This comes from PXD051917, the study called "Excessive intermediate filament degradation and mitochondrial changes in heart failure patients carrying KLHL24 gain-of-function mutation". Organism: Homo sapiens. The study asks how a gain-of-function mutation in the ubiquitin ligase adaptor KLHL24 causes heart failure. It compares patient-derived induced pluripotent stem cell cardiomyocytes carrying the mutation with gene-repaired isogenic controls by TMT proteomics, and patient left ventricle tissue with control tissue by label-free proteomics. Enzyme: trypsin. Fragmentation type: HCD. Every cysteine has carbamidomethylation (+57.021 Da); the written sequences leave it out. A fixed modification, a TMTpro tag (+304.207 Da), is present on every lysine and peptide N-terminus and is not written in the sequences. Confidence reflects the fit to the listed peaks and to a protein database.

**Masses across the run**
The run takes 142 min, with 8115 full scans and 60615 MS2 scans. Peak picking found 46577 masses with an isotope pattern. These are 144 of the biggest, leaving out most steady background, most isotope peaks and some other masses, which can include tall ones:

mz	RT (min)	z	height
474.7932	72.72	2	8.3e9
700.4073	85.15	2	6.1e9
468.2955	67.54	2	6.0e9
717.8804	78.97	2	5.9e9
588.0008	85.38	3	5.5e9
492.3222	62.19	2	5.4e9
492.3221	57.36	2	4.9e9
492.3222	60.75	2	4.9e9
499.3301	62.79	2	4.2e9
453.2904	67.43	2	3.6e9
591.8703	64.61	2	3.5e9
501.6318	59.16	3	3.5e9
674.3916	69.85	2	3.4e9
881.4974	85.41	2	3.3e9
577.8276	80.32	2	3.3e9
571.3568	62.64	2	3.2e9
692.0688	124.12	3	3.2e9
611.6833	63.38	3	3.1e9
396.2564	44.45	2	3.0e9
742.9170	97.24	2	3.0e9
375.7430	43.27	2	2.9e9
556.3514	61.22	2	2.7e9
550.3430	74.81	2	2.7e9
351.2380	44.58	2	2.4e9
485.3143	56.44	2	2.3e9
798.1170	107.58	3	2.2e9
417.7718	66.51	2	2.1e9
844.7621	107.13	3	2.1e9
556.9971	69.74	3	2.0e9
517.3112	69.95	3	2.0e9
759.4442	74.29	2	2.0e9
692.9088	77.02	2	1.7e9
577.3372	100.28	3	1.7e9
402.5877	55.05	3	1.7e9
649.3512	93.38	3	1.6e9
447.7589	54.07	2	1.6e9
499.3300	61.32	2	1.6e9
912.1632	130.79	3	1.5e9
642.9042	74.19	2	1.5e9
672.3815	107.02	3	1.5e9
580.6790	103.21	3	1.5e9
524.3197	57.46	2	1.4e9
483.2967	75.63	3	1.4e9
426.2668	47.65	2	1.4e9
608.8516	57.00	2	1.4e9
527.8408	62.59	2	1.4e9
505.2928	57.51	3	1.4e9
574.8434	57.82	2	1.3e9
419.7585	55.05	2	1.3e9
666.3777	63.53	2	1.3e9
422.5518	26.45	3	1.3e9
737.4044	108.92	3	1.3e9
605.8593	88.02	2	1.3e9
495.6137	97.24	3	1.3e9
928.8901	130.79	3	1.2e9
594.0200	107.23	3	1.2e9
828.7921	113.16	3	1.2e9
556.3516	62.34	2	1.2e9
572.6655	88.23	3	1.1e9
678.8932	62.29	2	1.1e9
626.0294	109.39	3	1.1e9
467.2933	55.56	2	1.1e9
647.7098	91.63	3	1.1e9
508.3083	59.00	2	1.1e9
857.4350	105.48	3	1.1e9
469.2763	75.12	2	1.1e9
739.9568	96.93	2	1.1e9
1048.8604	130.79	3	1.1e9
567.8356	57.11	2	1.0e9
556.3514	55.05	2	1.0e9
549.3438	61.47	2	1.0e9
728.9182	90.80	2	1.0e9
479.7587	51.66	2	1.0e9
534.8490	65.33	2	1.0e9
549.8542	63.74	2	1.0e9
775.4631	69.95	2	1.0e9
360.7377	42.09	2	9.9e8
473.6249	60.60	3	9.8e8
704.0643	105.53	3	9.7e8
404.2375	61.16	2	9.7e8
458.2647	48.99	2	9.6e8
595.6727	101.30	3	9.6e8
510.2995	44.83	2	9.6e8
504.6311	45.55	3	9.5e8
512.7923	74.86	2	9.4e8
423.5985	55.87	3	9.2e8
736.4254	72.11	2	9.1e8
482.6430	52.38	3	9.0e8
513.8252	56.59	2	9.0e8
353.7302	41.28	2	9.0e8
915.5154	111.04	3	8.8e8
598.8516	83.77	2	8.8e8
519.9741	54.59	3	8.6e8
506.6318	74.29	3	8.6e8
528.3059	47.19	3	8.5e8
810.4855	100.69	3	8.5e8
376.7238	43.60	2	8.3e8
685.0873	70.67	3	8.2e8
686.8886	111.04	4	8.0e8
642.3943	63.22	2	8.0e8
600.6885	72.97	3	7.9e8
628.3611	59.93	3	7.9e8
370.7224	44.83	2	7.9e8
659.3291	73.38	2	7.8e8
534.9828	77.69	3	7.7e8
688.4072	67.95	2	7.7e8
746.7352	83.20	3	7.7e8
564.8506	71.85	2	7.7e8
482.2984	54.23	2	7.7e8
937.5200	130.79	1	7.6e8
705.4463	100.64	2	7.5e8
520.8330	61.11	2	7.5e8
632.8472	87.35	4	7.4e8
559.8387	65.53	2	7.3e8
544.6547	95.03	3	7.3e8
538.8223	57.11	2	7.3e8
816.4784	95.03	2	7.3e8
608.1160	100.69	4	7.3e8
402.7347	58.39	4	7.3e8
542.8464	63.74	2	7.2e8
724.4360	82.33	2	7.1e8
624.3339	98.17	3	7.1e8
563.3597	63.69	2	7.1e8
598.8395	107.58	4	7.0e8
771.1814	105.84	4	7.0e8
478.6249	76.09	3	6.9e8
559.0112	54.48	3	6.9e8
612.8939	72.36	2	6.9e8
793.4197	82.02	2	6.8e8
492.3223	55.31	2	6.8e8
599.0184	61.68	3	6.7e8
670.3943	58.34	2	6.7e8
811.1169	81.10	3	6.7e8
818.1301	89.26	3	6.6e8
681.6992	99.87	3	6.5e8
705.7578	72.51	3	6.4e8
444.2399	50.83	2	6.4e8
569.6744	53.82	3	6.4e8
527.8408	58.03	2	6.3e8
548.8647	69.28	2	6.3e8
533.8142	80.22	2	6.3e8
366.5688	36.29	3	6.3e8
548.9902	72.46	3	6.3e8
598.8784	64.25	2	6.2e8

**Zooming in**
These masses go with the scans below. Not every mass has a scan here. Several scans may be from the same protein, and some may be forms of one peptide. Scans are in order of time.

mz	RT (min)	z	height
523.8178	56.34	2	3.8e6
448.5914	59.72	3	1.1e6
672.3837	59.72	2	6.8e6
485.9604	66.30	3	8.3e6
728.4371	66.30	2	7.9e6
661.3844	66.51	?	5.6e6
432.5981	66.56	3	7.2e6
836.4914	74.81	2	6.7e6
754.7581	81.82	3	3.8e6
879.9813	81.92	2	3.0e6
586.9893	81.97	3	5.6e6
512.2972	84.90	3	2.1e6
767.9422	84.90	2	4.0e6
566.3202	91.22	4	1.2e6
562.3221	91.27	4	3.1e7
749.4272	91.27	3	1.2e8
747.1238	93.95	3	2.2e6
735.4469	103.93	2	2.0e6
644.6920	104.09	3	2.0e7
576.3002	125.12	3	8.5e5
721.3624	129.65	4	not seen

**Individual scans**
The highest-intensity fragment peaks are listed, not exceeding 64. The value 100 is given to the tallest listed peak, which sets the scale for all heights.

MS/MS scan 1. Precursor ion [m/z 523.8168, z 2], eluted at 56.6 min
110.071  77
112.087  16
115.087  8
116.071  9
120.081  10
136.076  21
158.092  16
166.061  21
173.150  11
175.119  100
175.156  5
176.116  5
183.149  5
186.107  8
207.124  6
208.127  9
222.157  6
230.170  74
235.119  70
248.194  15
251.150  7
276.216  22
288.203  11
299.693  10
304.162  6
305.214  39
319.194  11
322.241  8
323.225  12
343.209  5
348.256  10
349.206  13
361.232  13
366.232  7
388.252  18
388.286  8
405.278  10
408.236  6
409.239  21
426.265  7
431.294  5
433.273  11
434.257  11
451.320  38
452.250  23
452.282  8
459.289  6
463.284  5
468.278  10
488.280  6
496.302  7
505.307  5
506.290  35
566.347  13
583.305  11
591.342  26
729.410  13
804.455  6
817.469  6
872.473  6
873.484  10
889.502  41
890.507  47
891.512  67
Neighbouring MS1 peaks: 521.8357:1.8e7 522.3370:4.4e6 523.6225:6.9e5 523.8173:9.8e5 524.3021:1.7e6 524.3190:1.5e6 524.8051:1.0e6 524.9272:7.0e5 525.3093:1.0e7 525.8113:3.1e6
Peptide call: TGAGPLAR (probable)
From: DNA-binding protein RFX5 (RFX5, P48382)
Labelled peaks:
m/z 112.09: immonium R-17
m/z 158.09: y1-17
m/z 175.12: y1
m/z 305.21: cleaved tag
m/z 463.28: b2
m/z 591.34: b4

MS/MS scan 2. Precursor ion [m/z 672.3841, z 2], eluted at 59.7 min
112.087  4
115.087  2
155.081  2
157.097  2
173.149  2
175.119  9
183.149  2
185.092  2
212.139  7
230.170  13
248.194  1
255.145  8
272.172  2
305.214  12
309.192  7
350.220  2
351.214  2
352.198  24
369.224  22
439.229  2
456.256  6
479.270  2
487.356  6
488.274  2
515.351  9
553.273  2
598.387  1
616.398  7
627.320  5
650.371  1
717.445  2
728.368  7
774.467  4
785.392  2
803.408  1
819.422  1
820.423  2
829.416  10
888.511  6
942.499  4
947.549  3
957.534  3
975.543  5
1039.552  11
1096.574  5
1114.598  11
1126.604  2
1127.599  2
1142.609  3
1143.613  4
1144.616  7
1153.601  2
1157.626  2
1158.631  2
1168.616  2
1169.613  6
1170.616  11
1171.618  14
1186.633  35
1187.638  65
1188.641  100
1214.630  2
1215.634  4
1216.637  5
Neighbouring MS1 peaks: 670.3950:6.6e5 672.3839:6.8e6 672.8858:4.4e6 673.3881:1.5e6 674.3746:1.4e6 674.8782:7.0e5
Peptide call: PITTGNSPPR (secure)
From: Replication protein A 70 kDa DNA-binding subunit (RPA1, P27694)
Labelled peaks:
m/z 112.09: immonium R-17
m/z 175.12: y1
m/z 255.15: y2-17
m/z 272.17: y2
m/z 305.21: cleaved tag
m/z 351.21: y3-18
m/z 352.20: y3-17
m/z 369.22: y3
m/z 439.23: y4-17
m/z 456.26: y4
m/z 487.36: a2
m/z 515.35: b2
m/z 553.27: y5-17
m/z 598.39: b3-18
m/z 616.40: b3
m/z 627.32: y6
m/z 717.45: b4
m/z 728.37: y7
m/z 774.47: b5
m/z 829.42: y8
m/z 888.51: b6
m/z 942.50: y9
m/z 947.55: a7
m/z 957.53: b7-18
m/z 975.54: b7

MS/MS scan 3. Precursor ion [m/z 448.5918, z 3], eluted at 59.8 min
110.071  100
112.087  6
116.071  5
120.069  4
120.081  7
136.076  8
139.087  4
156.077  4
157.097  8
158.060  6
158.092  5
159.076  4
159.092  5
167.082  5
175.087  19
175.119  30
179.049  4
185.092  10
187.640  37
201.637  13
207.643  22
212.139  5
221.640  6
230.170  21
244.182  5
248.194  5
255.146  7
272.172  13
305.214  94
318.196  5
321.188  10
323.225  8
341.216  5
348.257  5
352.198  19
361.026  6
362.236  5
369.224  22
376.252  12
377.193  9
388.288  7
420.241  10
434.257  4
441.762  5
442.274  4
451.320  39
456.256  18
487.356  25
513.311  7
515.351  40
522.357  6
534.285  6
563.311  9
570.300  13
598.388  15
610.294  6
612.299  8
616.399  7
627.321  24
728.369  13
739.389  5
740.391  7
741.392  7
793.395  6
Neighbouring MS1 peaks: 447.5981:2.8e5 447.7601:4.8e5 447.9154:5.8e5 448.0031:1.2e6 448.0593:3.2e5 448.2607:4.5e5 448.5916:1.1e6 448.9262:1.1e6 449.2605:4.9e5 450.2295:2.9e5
Same neutral mass as scan 2, in a different charge state and at about the same time. Shared peaks include scan 2's b2, b3, y1, y2, y3, y4, y6 and y7.
Peptide call: PITTGNSPPR (secure)
From: Replication protein A 70 kDa DNA-binding subunit (RPA1, P27694)
Labelled peaks:
m/z 112.09: immonium R-17
m/z 158.09: y1-17
m/z 175.12: y1
m/z 255.15: y2-17
m/z 272.17: y2
m/z 305.21: cleaved tag
m/z 352.20: y3-17
m/z 369.22: y3
m/z 456.26: y4
m/z 487.36: a2
m/z 515.35: b2
m/z 570.30: y5
m/z 598.39: b3-18
m/z 610.29: y6-17
m/z 616.40: b3
m/z 627.32: y6
m/z 728.37: y7

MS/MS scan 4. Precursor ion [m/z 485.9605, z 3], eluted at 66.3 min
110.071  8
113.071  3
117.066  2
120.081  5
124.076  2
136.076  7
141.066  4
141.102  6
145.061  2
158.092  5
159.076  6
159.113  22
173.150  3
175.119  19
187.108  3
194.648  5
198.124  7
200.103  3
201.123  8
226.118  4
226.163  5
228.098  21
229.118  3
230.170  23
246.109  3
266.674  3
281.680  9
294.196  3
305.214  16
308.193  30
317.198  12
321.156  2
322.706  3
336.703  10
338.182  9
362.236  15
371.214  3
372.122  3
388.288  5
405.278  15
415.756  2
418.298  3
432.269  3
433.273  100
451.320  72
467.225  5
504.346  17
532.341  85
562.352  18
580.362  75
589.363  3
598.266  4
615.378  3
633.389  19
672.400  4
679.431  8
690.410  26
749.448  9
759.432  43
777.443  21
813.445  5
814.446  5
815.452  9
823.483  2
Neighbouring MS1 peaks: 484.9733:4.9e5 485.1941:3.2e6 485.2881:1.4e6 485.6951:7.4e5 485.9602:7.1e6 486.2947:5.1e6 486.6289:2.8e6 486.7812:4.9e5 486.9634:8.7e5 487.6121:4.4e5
Peptide call: GAVTGSVEK (secure)
From: Perilipin-2 (PLIN2, Q99541)
Labelled peaks:
m/z 117.07: internal-GS-28
m/z 141.07: internal-TG-18
m/z 145.06: internal-GS
m/z 159.08: internal-TG
m/z 159.11: internal-SV-28
m/z 187.11: internal-SV
m/z 201.12: internal-VT
m/z 226.16: y1(2+)
m/z 228.10: internal-TGS-18
m/z 229.12: internal-VE
m/z 246.11: internal-TGS
m/z 281.68: y2-18(2+)
m/z 305.21: cleaved tag
m/z 362.24: b1
m/z 405.28: a2
m/z 433.27: b2
m/z 451.32: y1
m/z 504.35: a3
m/z 532.34: b3
m/z 562.35: y2-18
m/z 580.36: y2
m/z 615.38: b4-18
m/z 633.39: b4
m/z 672.40: b5-18
m/z 679.43: y3
m/z 690.41: b5
m/z 749.45: a6
m/z 759.43: b6-18
m/z 777.44: b6
m/z 823.48: y5

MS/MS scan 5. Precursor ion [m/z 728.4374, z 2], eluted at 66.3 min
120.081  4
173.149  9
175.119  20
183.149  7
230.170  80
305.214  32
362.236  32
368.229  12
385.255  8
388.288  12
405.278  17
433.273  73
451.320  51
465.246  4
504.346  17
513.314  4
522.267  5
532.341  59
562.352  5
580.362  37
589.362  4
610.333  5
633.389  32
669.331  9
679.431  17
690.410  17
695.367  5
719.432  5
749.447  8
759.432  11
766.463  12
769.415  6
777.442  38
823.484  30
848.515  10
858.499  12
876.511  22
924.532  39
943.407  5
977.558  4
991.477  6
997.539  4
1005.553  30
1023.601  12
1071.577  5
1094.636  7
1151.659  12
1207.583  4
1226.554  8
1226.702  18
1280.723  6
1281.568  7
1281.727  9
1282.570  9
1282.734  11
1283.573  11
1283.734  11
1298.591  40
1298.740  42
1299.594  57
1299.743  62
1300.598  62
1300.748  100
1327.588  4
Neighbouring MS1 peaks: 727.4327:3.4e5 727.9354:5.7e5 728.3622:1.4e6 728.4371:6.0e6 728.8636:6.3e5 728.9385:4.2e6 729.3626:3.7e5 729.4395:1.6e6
The same neutral mass as scan 4, in a different charge state and at about the same time. The peaks in common include that scan's b3, b4, b5, b6, y1, y2, y3 and y5.
Peptide call: GAVTGSVEK (secure)
From: Perilipin-2 (PLIN2, Q99541)
Labelled peaks:
m/z 305.21: cleaved tag
m/z 362.24: b1
m/z 405.28: a2
m/z 433.27: b2
m/z 451.32: y1
m/z 504.35: a3
m/z 532.34: b3
m/z 562.35: y2-18
m/z 580.36: y2
m/z 633.39: b4
m/z 679.43: y3
m/z 690.41: b5
m/z 719.43: precursor-18(2+)
m/z 749.45: a6
m/z 759.43: b6-18
m/z 766.46: y4
m/z 777.44: b6
m/z 823.48: y5
m/z 848.52: a7
m/z 858.50: b7-18
m/z 876.51: b7
m/z 924.53: y6
m/z 977.56: a8
m/z 1005.55: b8
m/z 1023.60: y7
m/z 1094.64: y8
Apparently also in the isolation window: CGFCNQPIR (2+), giving y1 175.12, y3 385.26, y4 513.31, b2 522.27, b3 669.33, b5 943.41, y8 991.48

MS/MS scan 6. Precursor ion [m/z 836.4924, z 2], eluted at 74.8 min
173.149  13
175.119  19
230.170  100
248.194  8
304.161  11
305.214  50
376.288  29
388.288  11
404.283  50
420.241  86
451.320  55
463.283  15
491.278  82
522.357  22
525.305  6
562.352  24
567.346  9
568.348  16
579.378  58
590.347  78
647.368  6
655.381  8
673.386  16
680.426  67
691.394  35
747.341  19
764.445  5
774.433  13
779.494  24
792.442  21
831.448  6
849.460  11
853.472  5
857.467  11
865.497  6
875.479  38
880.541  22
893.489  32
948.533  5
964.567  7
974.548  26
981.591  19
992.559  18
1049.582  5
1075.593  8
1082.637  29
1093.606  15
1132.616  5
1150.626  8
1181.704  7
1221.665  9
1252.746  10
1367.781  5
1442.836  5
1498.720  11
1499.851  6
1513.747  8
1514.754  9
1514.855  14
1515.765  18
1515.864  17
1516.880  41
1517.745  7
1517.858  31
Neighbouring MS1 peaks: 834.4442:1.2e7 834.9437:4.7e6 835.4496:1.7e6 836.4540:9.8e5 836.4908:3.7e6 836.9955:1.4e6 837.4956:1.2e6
Peptide call: DAVTTTVTGAK (secure)
From: Perilipin-2 (PLIN2, Q99541)
Labelled peaks:
m/z 305.21: cleaved tag
m/z 420.24: b1
m/z 451.32: y1
m/z 463.28: a2
m/z 491.28: b2
m/z 522.36: y2
m/z 562.35: a3
m/z 579.38: y3
m/z 590.35: b3
m/z 673.39: b4-18
m/z 680.43: y4
m/z 691.39: b4
m/z 764.45: a5
m/z 774.43: b5-18
m/z 779.49: y5
m/z 792.44: b5
m/z 865.50: a6
m/z 875.48: b6-18
m/z 880.54: y6
m/z 893.49: b6
m/z 964.57: y7-17
m/z 974.55: b7-18
m/z 981.59: y7
m/z 992.56: b7
m/z 1075.59: b8-18
m/z 1082.64: y8
m/z 1093.61: b8
m/z 1132.62: b9-18
m/z 1150.63: b9
m/z 1181.70: y9
m/z 1221.67: b10
m/z 1252.75: y10

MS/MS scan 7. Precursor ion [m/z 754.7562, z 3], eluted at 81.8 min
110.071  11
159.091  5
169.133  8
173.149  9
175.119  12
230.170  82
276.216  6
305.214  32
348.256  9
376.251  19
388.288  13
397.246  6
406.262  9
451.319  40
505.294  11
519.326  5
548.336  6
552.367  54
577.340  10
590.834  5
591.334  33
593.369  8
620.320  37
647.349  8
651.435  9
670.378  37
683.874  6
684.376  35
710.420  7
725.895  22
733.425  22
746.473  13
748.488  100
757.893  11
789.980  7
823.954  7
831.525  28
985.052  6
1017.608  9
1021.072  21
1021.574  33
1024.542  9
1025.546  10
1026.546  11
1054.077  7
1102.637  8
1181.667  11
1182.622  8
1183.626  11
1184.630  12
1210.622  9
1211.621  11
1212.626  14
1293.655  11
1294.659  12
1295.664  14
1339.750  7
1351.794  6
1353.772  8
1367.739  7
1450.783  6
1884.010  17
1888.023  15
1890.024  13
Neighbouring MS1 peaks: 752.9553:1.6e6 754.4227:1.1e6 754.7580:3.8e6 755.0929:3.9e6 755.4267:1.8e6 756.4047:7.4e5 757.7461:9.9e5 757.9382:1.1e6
Peptide call: AEDKEWM[Oxidation]PVTK (secure)
From: Small ribosomal subunit protein uS5 (RPS2, P15880)
Labelled peaks:
m/z 159.09: immonium W
m/z 305.21: cleaved tag
m/z 348.26: a1
m/z 376.25: b1
m/z 451.32: y1
m/z 505.29: b2
m/z 552.37: y2
m/z 591.33: b5(2+)
m/z 620.32: b3
m/z 651.44: y3
m/z 684.38: b6(2+)
m/z 733.43: precursor-64(3+)
m/z 748.49: y4
m/z 757.89: b7(2+)
m/z 831.53: y5-64
m/z 1017.61: y6-64
m/z 1181.67: b5
m/z 1339.75: a6
m/z 1367.74: b6
m/z 1450.78: b7-64

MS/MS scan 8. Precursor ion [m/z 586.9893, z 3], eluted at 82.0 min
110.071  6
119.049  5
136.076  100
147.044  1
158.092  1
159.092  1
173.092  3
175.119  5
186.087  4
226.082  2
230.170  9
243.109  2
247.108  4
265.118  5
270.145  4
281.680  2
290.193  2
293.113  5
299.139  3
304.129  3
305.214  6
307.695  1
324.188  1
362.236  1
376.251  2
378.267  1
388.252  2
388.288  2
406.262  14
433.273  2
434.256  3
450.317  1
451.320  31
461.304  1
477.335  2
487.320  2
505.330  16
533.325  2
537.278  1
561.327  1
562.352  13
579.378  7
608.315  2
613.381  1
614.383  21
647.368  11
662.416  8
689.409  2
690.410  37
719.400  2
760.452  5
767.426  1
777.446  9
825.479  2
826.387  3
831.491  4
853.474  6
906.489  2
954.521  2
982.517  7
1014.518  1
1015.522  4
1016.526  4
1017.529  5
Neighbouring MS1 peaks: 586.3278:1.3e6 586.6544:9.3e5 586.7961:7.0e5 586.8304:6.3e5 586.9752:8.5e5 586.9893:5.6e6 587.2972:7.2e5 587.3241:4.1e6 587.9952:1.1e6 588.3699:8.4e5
Peptide call: TVGQYEYYK (secure)
From: Ephrin-B2 (EFNB2, P52799)
Labelled peaks:
m/z 136.08: immonium Y
m/z 158.09: internal-GQ-28
m/z 186.09: internal-GQ
m/z 265.12: internal-YE-28
m/z 293.11: internal-YE
m/z 305.21: cleaved tag
m/z 307.70: y2(2+)
m/z 378.27: a1
m/z 406.26: b1
m/z 451.32: y1
m/z 477.34: a2
m/z 487.32: b2-18
m/z 505.33: b2
m/z 562.35: b3
m/z 614.38: y2
m/z 662.42: a4
m/z 690.41: b4
m/z 777.45: y3
m/z 825.48: a5
m/z 853.47: b5
m/z 906.49: y4
m/z 954.52: a6
m/z 982.52: b6

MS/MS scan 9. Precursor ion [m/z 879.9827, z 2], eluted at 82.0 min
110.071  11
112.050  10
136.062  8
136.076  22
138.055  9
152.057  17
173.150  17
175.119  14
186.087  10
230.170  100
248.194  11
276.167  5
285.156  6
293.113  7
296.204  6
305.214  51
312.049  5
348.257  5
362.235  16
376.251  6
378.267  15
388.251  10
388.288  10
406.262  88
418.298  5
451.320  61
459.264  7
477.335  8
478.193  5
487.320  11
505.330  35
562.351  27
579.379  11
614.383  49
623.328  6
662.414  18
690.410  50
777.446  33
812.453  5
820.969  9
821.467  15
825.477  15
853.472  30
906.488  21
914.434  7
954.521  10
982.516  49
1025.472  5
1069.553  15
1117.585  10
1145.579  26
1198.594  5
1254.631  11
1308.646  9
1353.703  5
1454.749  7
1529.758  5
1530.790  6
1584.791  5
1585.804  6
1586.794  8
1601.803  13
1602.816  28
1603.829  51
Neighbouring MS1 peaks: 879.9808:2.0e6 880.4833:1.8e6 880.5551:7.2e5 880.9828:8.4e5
The same neutral mass as scan 8, in a different charge state and at about the same time. The peaks in common include scan 8's b3, b4, b5, b6, y1, y2, y3 and y4.
Peptide call: TVGQYEYYK (secure)
From: Ephrin-B2 (EFNB2, P52799)
Labelled peaks:
m/z 136.08: immonium Y
m/z 186.09: internal-GQ
m/z 285.16: internal-VGQ
m/z 293.11: internal-YE
m/z 305.21: cleaved tag
m/z 378.27: a1
m/z 406.26: b1
m/z 451.32: y1
m/z 477.34: a2
m/z 478.19: internal-GQYE
m/z 487.32: b2-18
m/z 505.33: b2
m/z 562.35: b3
m/z 614.38: y2
m/z 662.41: a4
m/z 690.41: b4
m/z 777.45: y3
m/z 825.48: a5
m/z 853.47: b5
m/z 906.49: y4
m/z 954.52: a6
m/z 982.52: b6
m/z 1069.55: y5
m/z 1117.59: a7
m/z 1145.58: b7
m/z 1254.63: y7
m/z 1308.65: b8
m/z 1353.70: y8

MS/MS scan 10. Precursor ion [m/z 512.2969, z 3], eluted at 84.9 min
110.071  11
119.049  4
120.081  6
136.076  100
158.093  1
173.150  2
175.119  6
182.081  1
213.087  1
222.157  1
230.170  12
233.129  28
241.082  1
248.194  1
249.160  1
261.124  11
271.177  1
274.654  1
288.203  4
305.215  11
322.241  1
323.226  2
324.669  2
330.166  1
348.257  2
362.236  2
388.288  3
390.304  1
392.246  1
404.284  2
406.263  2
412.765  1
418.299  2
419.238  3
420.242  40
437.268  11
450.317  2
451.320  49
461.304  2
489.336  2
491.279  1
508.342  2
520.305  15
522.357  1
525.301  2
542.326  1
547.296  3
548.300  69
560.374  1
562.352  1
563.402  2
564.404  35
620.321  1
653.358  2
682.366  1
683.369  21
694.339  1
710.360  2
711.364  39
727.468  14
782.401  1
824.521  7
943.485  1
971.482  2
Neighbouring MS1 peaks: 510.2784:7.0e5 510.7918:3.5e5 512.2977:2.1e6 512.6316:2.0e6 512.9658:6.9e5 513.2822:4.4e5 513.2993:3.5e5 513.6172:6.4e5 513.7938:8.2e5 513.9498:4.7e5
Peptide call: DQYPYLK (secure)
From: Perilipin-2 (PLIN2, Q99541)
Labelled peaks:
m/z 136.08: immonium Y
m/z 233.13: internal-YP-28
m/z 261.12: internal-YP
m/z 305.22: cleaved tag
m/z 392.25: a1
m/z 412.77: y4(2+)
m/z 420.24: b1
m/z 451.32: y1
m/z 520.31: a2
m/z 548.30: b2
m/z 564.40: y2
m/z 683.37: a3
m/z 694.34: b3-17
m/z 711.36: b3
m/z 727.47: y3
m/z 824.52: y4
m/z 943.49: a5
m/z 971.48: b5

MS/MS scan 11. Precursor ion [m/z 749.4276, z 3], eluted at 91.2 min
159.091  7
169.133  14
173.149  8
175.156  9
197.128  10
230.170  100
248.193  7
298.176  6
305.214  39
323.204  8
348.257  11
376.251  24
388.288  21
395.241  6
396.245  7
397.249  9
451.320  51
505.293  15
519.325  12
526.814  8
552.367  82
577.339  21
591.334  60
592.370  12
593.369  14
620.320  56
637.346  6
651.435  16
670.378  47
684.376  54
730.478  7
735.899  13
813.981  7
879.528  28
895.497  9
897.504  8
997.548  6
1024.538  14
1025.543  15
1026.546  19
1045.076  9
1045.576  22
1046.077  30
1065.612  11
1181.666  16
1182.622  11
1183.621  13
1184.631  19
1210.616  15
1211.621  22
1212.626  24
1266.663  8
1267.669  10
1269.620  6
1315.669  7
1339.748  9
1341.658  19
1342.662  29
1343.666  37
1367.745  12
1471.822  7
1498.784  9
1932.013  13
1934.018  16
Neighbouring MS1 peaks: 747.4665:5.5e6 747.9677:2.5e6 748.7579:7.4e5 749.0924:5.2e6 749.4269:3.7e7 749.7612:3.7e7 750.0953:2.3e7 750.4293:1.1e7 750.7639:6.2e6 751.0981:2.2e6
Compared with scan 7, the neutral mass is about 15.99 Da lighter. Recurring here: that scan's b3, b5, b5(2+), b6, b6(2+), y1, y2 and y3.
Peptide call: AEDKEWMPVTK (secure)
From: Small ribosomal subunit protein uS5 (RPS2, P15880)
Labelled peaks:
m/z 159.09: immonium W
m/z 298.18: internal-PVT
m/z 305.21: cleaved tag
m/z 348.26: a1
m/z 376.25: b1
m/z 451.32: y1
m/z 505.29: b2
m/z 526.81: b4(2+)
m/z 552.37: y2
m/z 591.33: b5(2+)
m/z 620.32: b3
m/z 651.44: y3
m/z 684.38: b6(2+)
m/z 730.48: y4-18
m/z 813.98: y8(2+)
m/z 879.53: y5
m/z 1065.61: y6
m/z 1181.67: b5
m/z 1339.75: a6
m/z 1367.75: b6
m/z 1498.78: b7

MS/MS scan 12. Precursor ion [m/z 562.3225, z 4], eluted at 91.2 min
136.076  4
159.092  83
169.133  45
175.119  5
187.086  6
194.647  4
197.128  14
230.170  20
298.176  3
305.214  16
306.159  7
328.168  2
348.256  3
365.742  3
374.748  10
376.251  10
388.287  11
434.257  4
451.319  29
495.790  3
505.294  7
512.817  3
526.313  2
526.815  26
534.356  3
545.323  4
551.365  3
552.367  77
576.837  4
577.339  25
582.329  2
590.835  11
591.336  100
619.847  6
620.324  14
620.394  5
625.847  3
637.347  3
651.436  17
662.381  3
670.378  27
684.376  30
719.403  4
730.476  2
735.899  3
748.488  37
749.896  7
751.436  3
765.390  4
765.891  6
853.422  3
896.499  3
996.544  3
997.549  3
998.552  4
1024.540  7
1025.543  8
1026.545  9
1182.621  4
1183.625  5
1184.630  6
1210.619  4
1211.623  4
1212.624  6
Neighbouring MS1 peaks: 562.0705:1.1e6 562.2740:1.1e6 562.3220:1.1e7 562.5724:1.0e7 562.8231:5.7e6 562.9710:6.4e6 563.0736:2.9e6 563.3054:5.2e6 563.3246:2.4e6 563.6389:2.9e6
The same neutral mass as scan 11, at another charge and at about the same time. Recurring here: that scan's b2, b3, b4(2+), b5(2+), b6(2+), y1, y2 and y3.
Peptide call: AEDKEWMPVTK (secure)
From: Small ribosomal subunit protein uS5 (RPS2, P15880)
Labelled peaks:
m/z 159.09: immonium W
m/z 169.13: internal-PV-28
m/z 197.13: internal-PV
m/z 298.18: internal-PVT
m/z 305.21: cleaved tag
m/z 328.17: internal-MPV
m/z 348.26: a1
m/z 365.74: y4-18(2+)
m/z 374.75: y4(2+)
m/z 376.25: b1
m/z 451.32: y1
m/z 505.29: b2
m/z 526.82: b4(2+)
m/z 534.36: y2-18
m/z 552.37: y2
m/z 582.33: b5-18(2+)
m/z 591.34: b5(2+)
m/z 620.32: b3
m/z 651.44: y3
m/z 684.38: b6(2+)
m/z 730.48: y4-18
m/z 748.49: y4
m/z 749.90: b7(2+)

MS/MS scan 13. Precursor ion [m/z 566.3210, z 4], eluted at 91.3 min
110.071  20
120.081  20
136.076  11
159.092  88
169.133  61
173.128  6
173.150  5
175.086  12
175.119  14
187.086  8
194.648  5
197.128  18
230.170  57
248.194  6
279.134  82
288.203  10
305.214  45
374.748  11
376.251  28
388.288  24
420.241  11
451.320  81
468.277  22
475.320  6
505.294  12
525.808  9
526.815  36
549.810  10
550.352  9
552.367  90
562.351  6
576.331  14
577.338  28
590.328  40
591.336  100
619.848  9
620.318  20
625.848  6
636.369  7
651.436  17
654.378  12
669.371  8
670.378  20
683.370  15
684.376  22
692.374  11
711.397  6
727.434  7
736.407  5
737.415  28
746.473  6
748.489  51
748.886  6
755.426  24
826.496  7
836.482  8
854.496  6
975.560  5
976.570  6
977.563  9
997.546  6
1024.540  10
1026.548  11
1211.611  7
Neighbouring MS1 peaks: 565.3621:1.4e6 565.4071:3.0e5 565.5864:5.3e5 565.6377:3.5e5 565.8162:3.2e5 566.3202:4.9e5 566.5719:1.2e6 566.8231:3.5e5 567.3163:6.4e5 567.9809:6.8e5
Same neutral mass as scan 7, in a different charge state, but 10 min later. Recurring here: scan 7's b2, b3, b5(2+), b6(2+), y1, y2, y3 and y4.
Peptide call: AEDKEWM[Oxidation]PVTK (secure)
From: Small ribosomal subunit protein uS5 (RPS2, P15880)
Labelled peaks:
m/z 159.09: immonium W
m/z 169.13: internal-PV-28
m/z 197.13: internal-PV
m/z 305.21: cleaved tag
m/z 374.75: y4(2+)
m/z 376.25: b1
m/z 451.32: y1
m/z 505.29: b2
m/z 526.82: b4(2+)
m/z 552.37: y2
m/z 562.35: internal-KE
m/z 591.34: b5(2+)
m/z 620.32: b3
m/z 651.44: y3
m/z 684.38: b6(2+)
m/z 748.49: y4
m/z 748.89: b7-18(2+)

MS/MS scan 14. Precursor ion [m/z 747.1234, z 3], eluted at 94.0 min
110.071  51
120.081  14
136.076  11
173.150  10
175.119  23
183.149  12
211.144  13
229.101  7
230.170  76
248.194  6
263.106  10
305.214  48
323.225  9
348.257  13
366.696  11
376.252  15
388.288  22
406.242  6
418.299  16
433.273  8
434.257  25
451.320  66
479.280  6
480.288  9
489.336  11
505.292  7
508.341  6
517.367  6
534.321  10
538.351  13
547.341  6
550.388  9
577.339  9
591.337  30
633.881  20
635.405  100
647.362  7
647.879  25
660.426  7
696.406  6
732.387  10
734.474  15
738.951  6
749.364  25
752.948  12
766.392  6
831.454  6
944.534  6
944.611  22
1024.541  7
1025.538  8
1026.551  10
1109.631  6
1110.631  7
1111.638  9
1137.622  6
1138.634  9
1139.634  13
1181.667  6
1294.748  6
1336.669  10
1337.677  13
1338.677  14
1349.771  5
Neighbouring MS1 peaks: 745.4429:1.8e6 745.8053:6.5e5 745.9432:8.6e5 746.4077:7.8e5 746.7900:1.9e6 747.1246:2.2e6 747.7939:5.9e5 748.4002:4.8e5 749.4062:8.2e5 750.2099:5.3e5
Peptide call: EAEDKIPLVPSK via the M+1 peak (secure)
From: DNA-binding protein RFX5 (RFX5, P48382)
Labelled peaks:
m/z 305.21: cleaved tag
m/z 434.26: b1
m/z 451.32: y1
m/z 505.29: b2
m/z 538.35: y2
m/z 591.34: b5(2+)
m/z 635.41: y3
m/z 647.88: b6(2+)
m/z 696.41: b7(2+)
m/z 734.47: y4
m/z 749.36: b4
m/z 752.95: b8(2+)
m/z 944.61: y6
m/z 1181.67: b5
m/z 1294.75: b6

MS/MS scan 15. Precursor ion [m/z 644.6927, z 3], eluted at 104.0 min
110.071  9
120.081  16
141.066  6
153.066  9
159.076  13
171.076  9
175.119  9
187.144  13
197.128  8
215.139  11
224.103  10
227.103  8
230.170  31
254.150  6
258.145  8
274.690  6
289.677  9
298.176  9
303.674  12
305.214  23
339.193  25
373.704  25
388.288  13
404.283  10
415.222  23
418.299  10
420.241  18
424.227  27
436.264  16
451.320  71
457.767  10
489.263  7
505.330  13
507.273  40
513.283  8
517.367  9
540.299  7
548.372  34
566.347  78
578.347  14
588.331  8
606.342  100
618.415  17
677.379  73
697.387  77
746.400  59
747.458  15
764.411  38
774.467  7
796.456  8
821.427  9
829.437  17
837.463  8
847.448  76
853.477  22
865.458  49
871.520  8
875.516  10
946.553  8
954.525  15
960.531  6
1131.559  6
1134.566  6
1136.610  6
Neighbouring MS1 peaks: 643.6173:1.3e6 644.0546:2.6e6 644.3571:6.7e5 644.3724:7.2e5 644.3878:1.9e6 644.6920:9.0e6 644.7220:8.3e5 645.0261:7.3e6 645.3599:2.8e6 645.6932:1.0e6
Peptide call: DSVASTITGVMDK (secure)
From: Perilipin-2 (PLIN2, Q99541)
Labelled peaks:
m/z 141.07: internal-AS-18
m/z 159.08: internal-AS
m/z 187.14: internal-TI-28
m/z 197.13: internal-TI-18
m/z 215.14: internal-TI
m/z 258.15: internal-SVA
m/z 305.21: cleaved tag
m/z 420.24: b1
m/z 451.32: y1
m/z 489.26: b2-18
m/z 507.27: b2
m/z 566.35: y2
m/z 578.35: a3
m/z 588.33: b3-18
m/z 606.34: b3
m/z 677.38: b4
m/z 697.39: y3
m/z 746.40: b5-18
m/z 764.41: b5
m/z 796.46: y4
m/z 837.46: a6
m/z 847.45: b6-18
m/z 853.48: y5
m/z 865.46: b6
m/z 954.53: y6
m/z 960.53: b7-18
m/z 1136.61: b9
Apparently also in the isolation window: LSLEQALPPEPK (3+), giving b2 505.33, y2 548.37, b3 618.42, b4 747.46, y4 774.47, y5 871.52, b5 875.52, b6 946.55

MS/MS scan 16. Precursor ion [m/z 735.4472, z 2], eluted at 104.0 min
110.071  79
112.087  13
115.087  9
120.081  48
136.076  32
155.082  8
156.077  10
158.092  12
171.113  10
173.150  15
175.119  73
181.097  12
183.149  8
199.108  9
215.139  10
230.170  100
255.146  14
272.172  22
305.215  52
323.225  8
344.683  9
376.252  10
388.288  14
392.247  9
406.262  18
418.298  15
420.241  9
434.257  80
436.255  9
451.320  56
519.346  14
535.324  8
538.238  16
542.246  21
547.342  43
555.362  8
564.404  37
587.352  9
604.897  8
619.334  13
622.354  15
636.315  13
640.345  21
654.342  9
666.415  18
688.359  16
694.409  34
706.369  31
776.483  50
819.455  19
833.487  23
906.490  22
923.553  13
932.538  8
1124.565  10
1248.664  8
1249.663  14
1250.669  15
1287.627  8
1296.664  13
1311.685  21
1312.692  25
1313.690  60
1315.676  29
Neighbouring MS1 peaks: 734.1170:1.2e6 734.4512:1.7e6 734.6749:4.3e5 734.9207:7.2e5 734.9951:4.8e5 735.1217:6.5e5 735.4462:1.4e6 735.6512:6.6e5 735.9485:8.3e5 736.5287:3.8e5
Peptide call: EIFPDIK (probable)
From: DNA-binding protein RFX5 (RFX5, P48382)
Labelled peaks:
m/z 120.08: immonium F
m/z 305.22: cleaved tag
m/z 406.26: a1
m/z 434.26: b1
m/z 451.32: y1
m/z 519.35: a2
m/z 547.34: b2
m/z 564.40: y2
m/z 666.42: a3
m/z 694.41: b3
m/z 776.48: y4
m/z 906.49: b5
m/z 923.55: y5

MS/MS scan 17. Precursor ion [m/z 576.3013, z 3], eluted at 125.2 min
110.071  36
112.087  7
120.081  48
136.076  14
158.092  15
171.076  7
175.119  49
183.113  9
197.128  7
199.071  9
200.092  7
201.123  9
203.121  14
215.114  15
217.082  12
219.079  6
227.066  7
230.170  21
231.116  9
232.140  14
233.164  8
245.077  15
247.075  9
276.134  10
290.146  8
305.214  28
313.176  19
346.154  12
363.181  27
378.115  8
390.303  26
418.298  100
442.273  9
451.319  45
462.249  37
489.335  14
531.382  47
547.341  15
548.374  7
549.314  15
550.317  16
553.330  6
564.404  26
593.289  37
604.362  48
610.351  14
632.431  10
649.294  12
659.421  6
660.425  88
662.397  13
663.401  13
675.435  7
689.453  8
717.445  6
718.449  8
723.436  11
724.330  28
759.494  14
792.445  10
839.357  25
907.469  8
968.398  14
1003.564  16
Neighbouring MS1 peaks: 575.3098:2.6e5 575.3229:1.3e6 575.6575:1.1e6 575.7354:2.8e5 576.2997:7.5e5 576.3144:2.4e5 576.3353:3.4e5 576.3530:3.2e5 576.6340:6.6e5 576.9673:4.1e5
Peptide call: LIEVEDMMVMGR (secure)
From: Smoothelin-like protein 2 (SMTNL2, Q2TAL5)
Labelled peaks:
m/z 112.09: immonium R-17
m/z 158.09: y1-17
m/z 175.12: y1
m/z 203.12: internal-MV-28
m/z 215.11: y2-17
m/z 217.08: internal-ED-28
m/z 219.08: internal-DM-28
m/z 227.07: internal-ED-18
m/z 231.12: internal-MV
m/z 232.14: y2
m/z 245.08: internal-ED
m/z 247.08: internal-DM
m/z 305.21: cleaved tag
m/z 346.15: y3-17
m/z 363.18: y3
m/z 378.12: internal-DMM
m/z 390.30: a1
m/z 418.30: b1
m/z 462.25: y4
m/z 531.38: b2
m/z 593.29: y5
m/z 632.43: a3
m/z 660.43: b3
m/z 724.33: y6
m/z 759.49: b4
m/z 839.36: y7
m/z 968.40: y8
m/z 1003.56: b6
Apparently also in the isolation window: LEGLTDEINFLR (3+), giving b2 547.34, y4 549.31, b3 604.36, y5 662.40, b4 717.45

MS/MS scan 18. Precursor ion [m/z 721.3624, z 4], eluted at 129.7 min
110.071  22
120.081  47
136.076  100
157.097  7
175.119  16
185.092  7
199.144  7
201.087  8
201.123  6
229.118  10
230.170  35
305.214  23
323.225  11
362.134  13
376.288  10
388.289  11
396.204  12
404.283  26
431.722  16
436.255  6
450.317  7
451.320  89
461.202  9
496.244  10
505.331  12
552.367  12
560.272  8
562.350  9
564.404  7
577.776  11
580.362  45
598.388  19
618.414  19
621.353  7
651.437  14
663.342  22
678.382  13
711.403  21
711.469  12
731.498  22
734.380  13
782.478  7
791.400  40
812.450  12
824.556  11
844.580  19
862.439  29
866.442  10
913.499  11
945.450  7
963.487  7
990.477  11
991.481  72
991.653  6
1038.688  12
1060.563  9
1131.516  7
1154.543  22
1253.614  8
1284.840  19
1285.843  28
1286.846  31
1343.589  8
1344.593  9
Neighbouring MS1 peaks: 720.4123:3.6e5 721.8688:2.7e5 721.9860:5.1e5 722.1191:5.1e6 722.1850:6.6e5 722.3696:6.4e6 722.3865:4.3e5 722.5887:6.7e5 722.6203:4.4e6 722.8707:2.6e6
Peptide call: no peptide assigned
Some peaks fit a peptide that may have been co-isolated: VTLLLFK (2+), giving y1 451.32, b2 505.33, y2 598.39, b3 618.41, y3 711.47, b4 731.50, y4 824.56, b5 844.58, b6 991.65, y6 1038.69

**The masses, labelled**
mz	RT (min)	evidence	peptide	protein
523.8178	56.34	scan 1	TGAGPLAR	RFX5
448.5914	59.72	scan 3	PITTGNSPPR	RPA1
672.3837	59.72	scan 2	PITTGNSPPR	RPA1
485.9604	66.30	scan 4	GAVTGSVEK	PLIN2
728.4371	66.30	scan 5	GAVTGSVEK	PLIN2
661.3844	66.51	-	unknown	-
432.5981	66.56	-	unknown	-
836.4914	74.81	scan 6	DAVTTTVTGAK	PLIN2
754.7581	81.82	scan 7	AEDKEWM[Oxidation]PVTK	RPS2
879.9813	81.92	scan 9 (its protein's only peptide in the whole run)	TVGQYEYYK	EFNB2 (rests on one peptide)
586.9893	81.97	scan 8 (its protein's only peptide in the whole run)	TVGQYEYYK	EFNB2 (rests on one peptide)
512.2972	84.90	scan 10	DQYPYLK	PLIN2
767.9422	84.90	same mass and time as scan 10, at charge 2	DQYPYLK	PLIN2
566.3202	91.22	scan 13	AEDKEWM[Oxidation]PVTK	RPS2
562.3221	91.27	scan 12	AEDKEWMPVTK	RPS2
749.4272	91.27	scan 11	AEDKEWMPVTK	RPS2
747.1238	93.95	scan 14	EAEDKIPLVPSK via the M+1 peak	RFX5
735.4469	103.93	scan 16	EIFPDIK	RFX5
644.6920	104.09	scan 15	DSVASTITGVMDK	PLIN2
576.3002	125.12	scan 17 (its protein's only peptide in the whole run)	LIEVEDMMVMGR	SMTNL2 (rests on one peptide)
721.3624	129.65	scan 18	unknown	-

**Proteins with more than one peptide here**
- Scans 1, 14 and 16: 3 peptides of DNA-binding protein RFX5 (RFX5, P48382). These scans cover residues 141-147, 295-302 and 553-564 of its 616 residues.
- Scans 4, 5, 6, 10 and 15: 4 peptides of Perilipin-2 (PLIN2, Q99541). These scans cover residues 38-44, 117-140 and 143-151 of its 437 residues.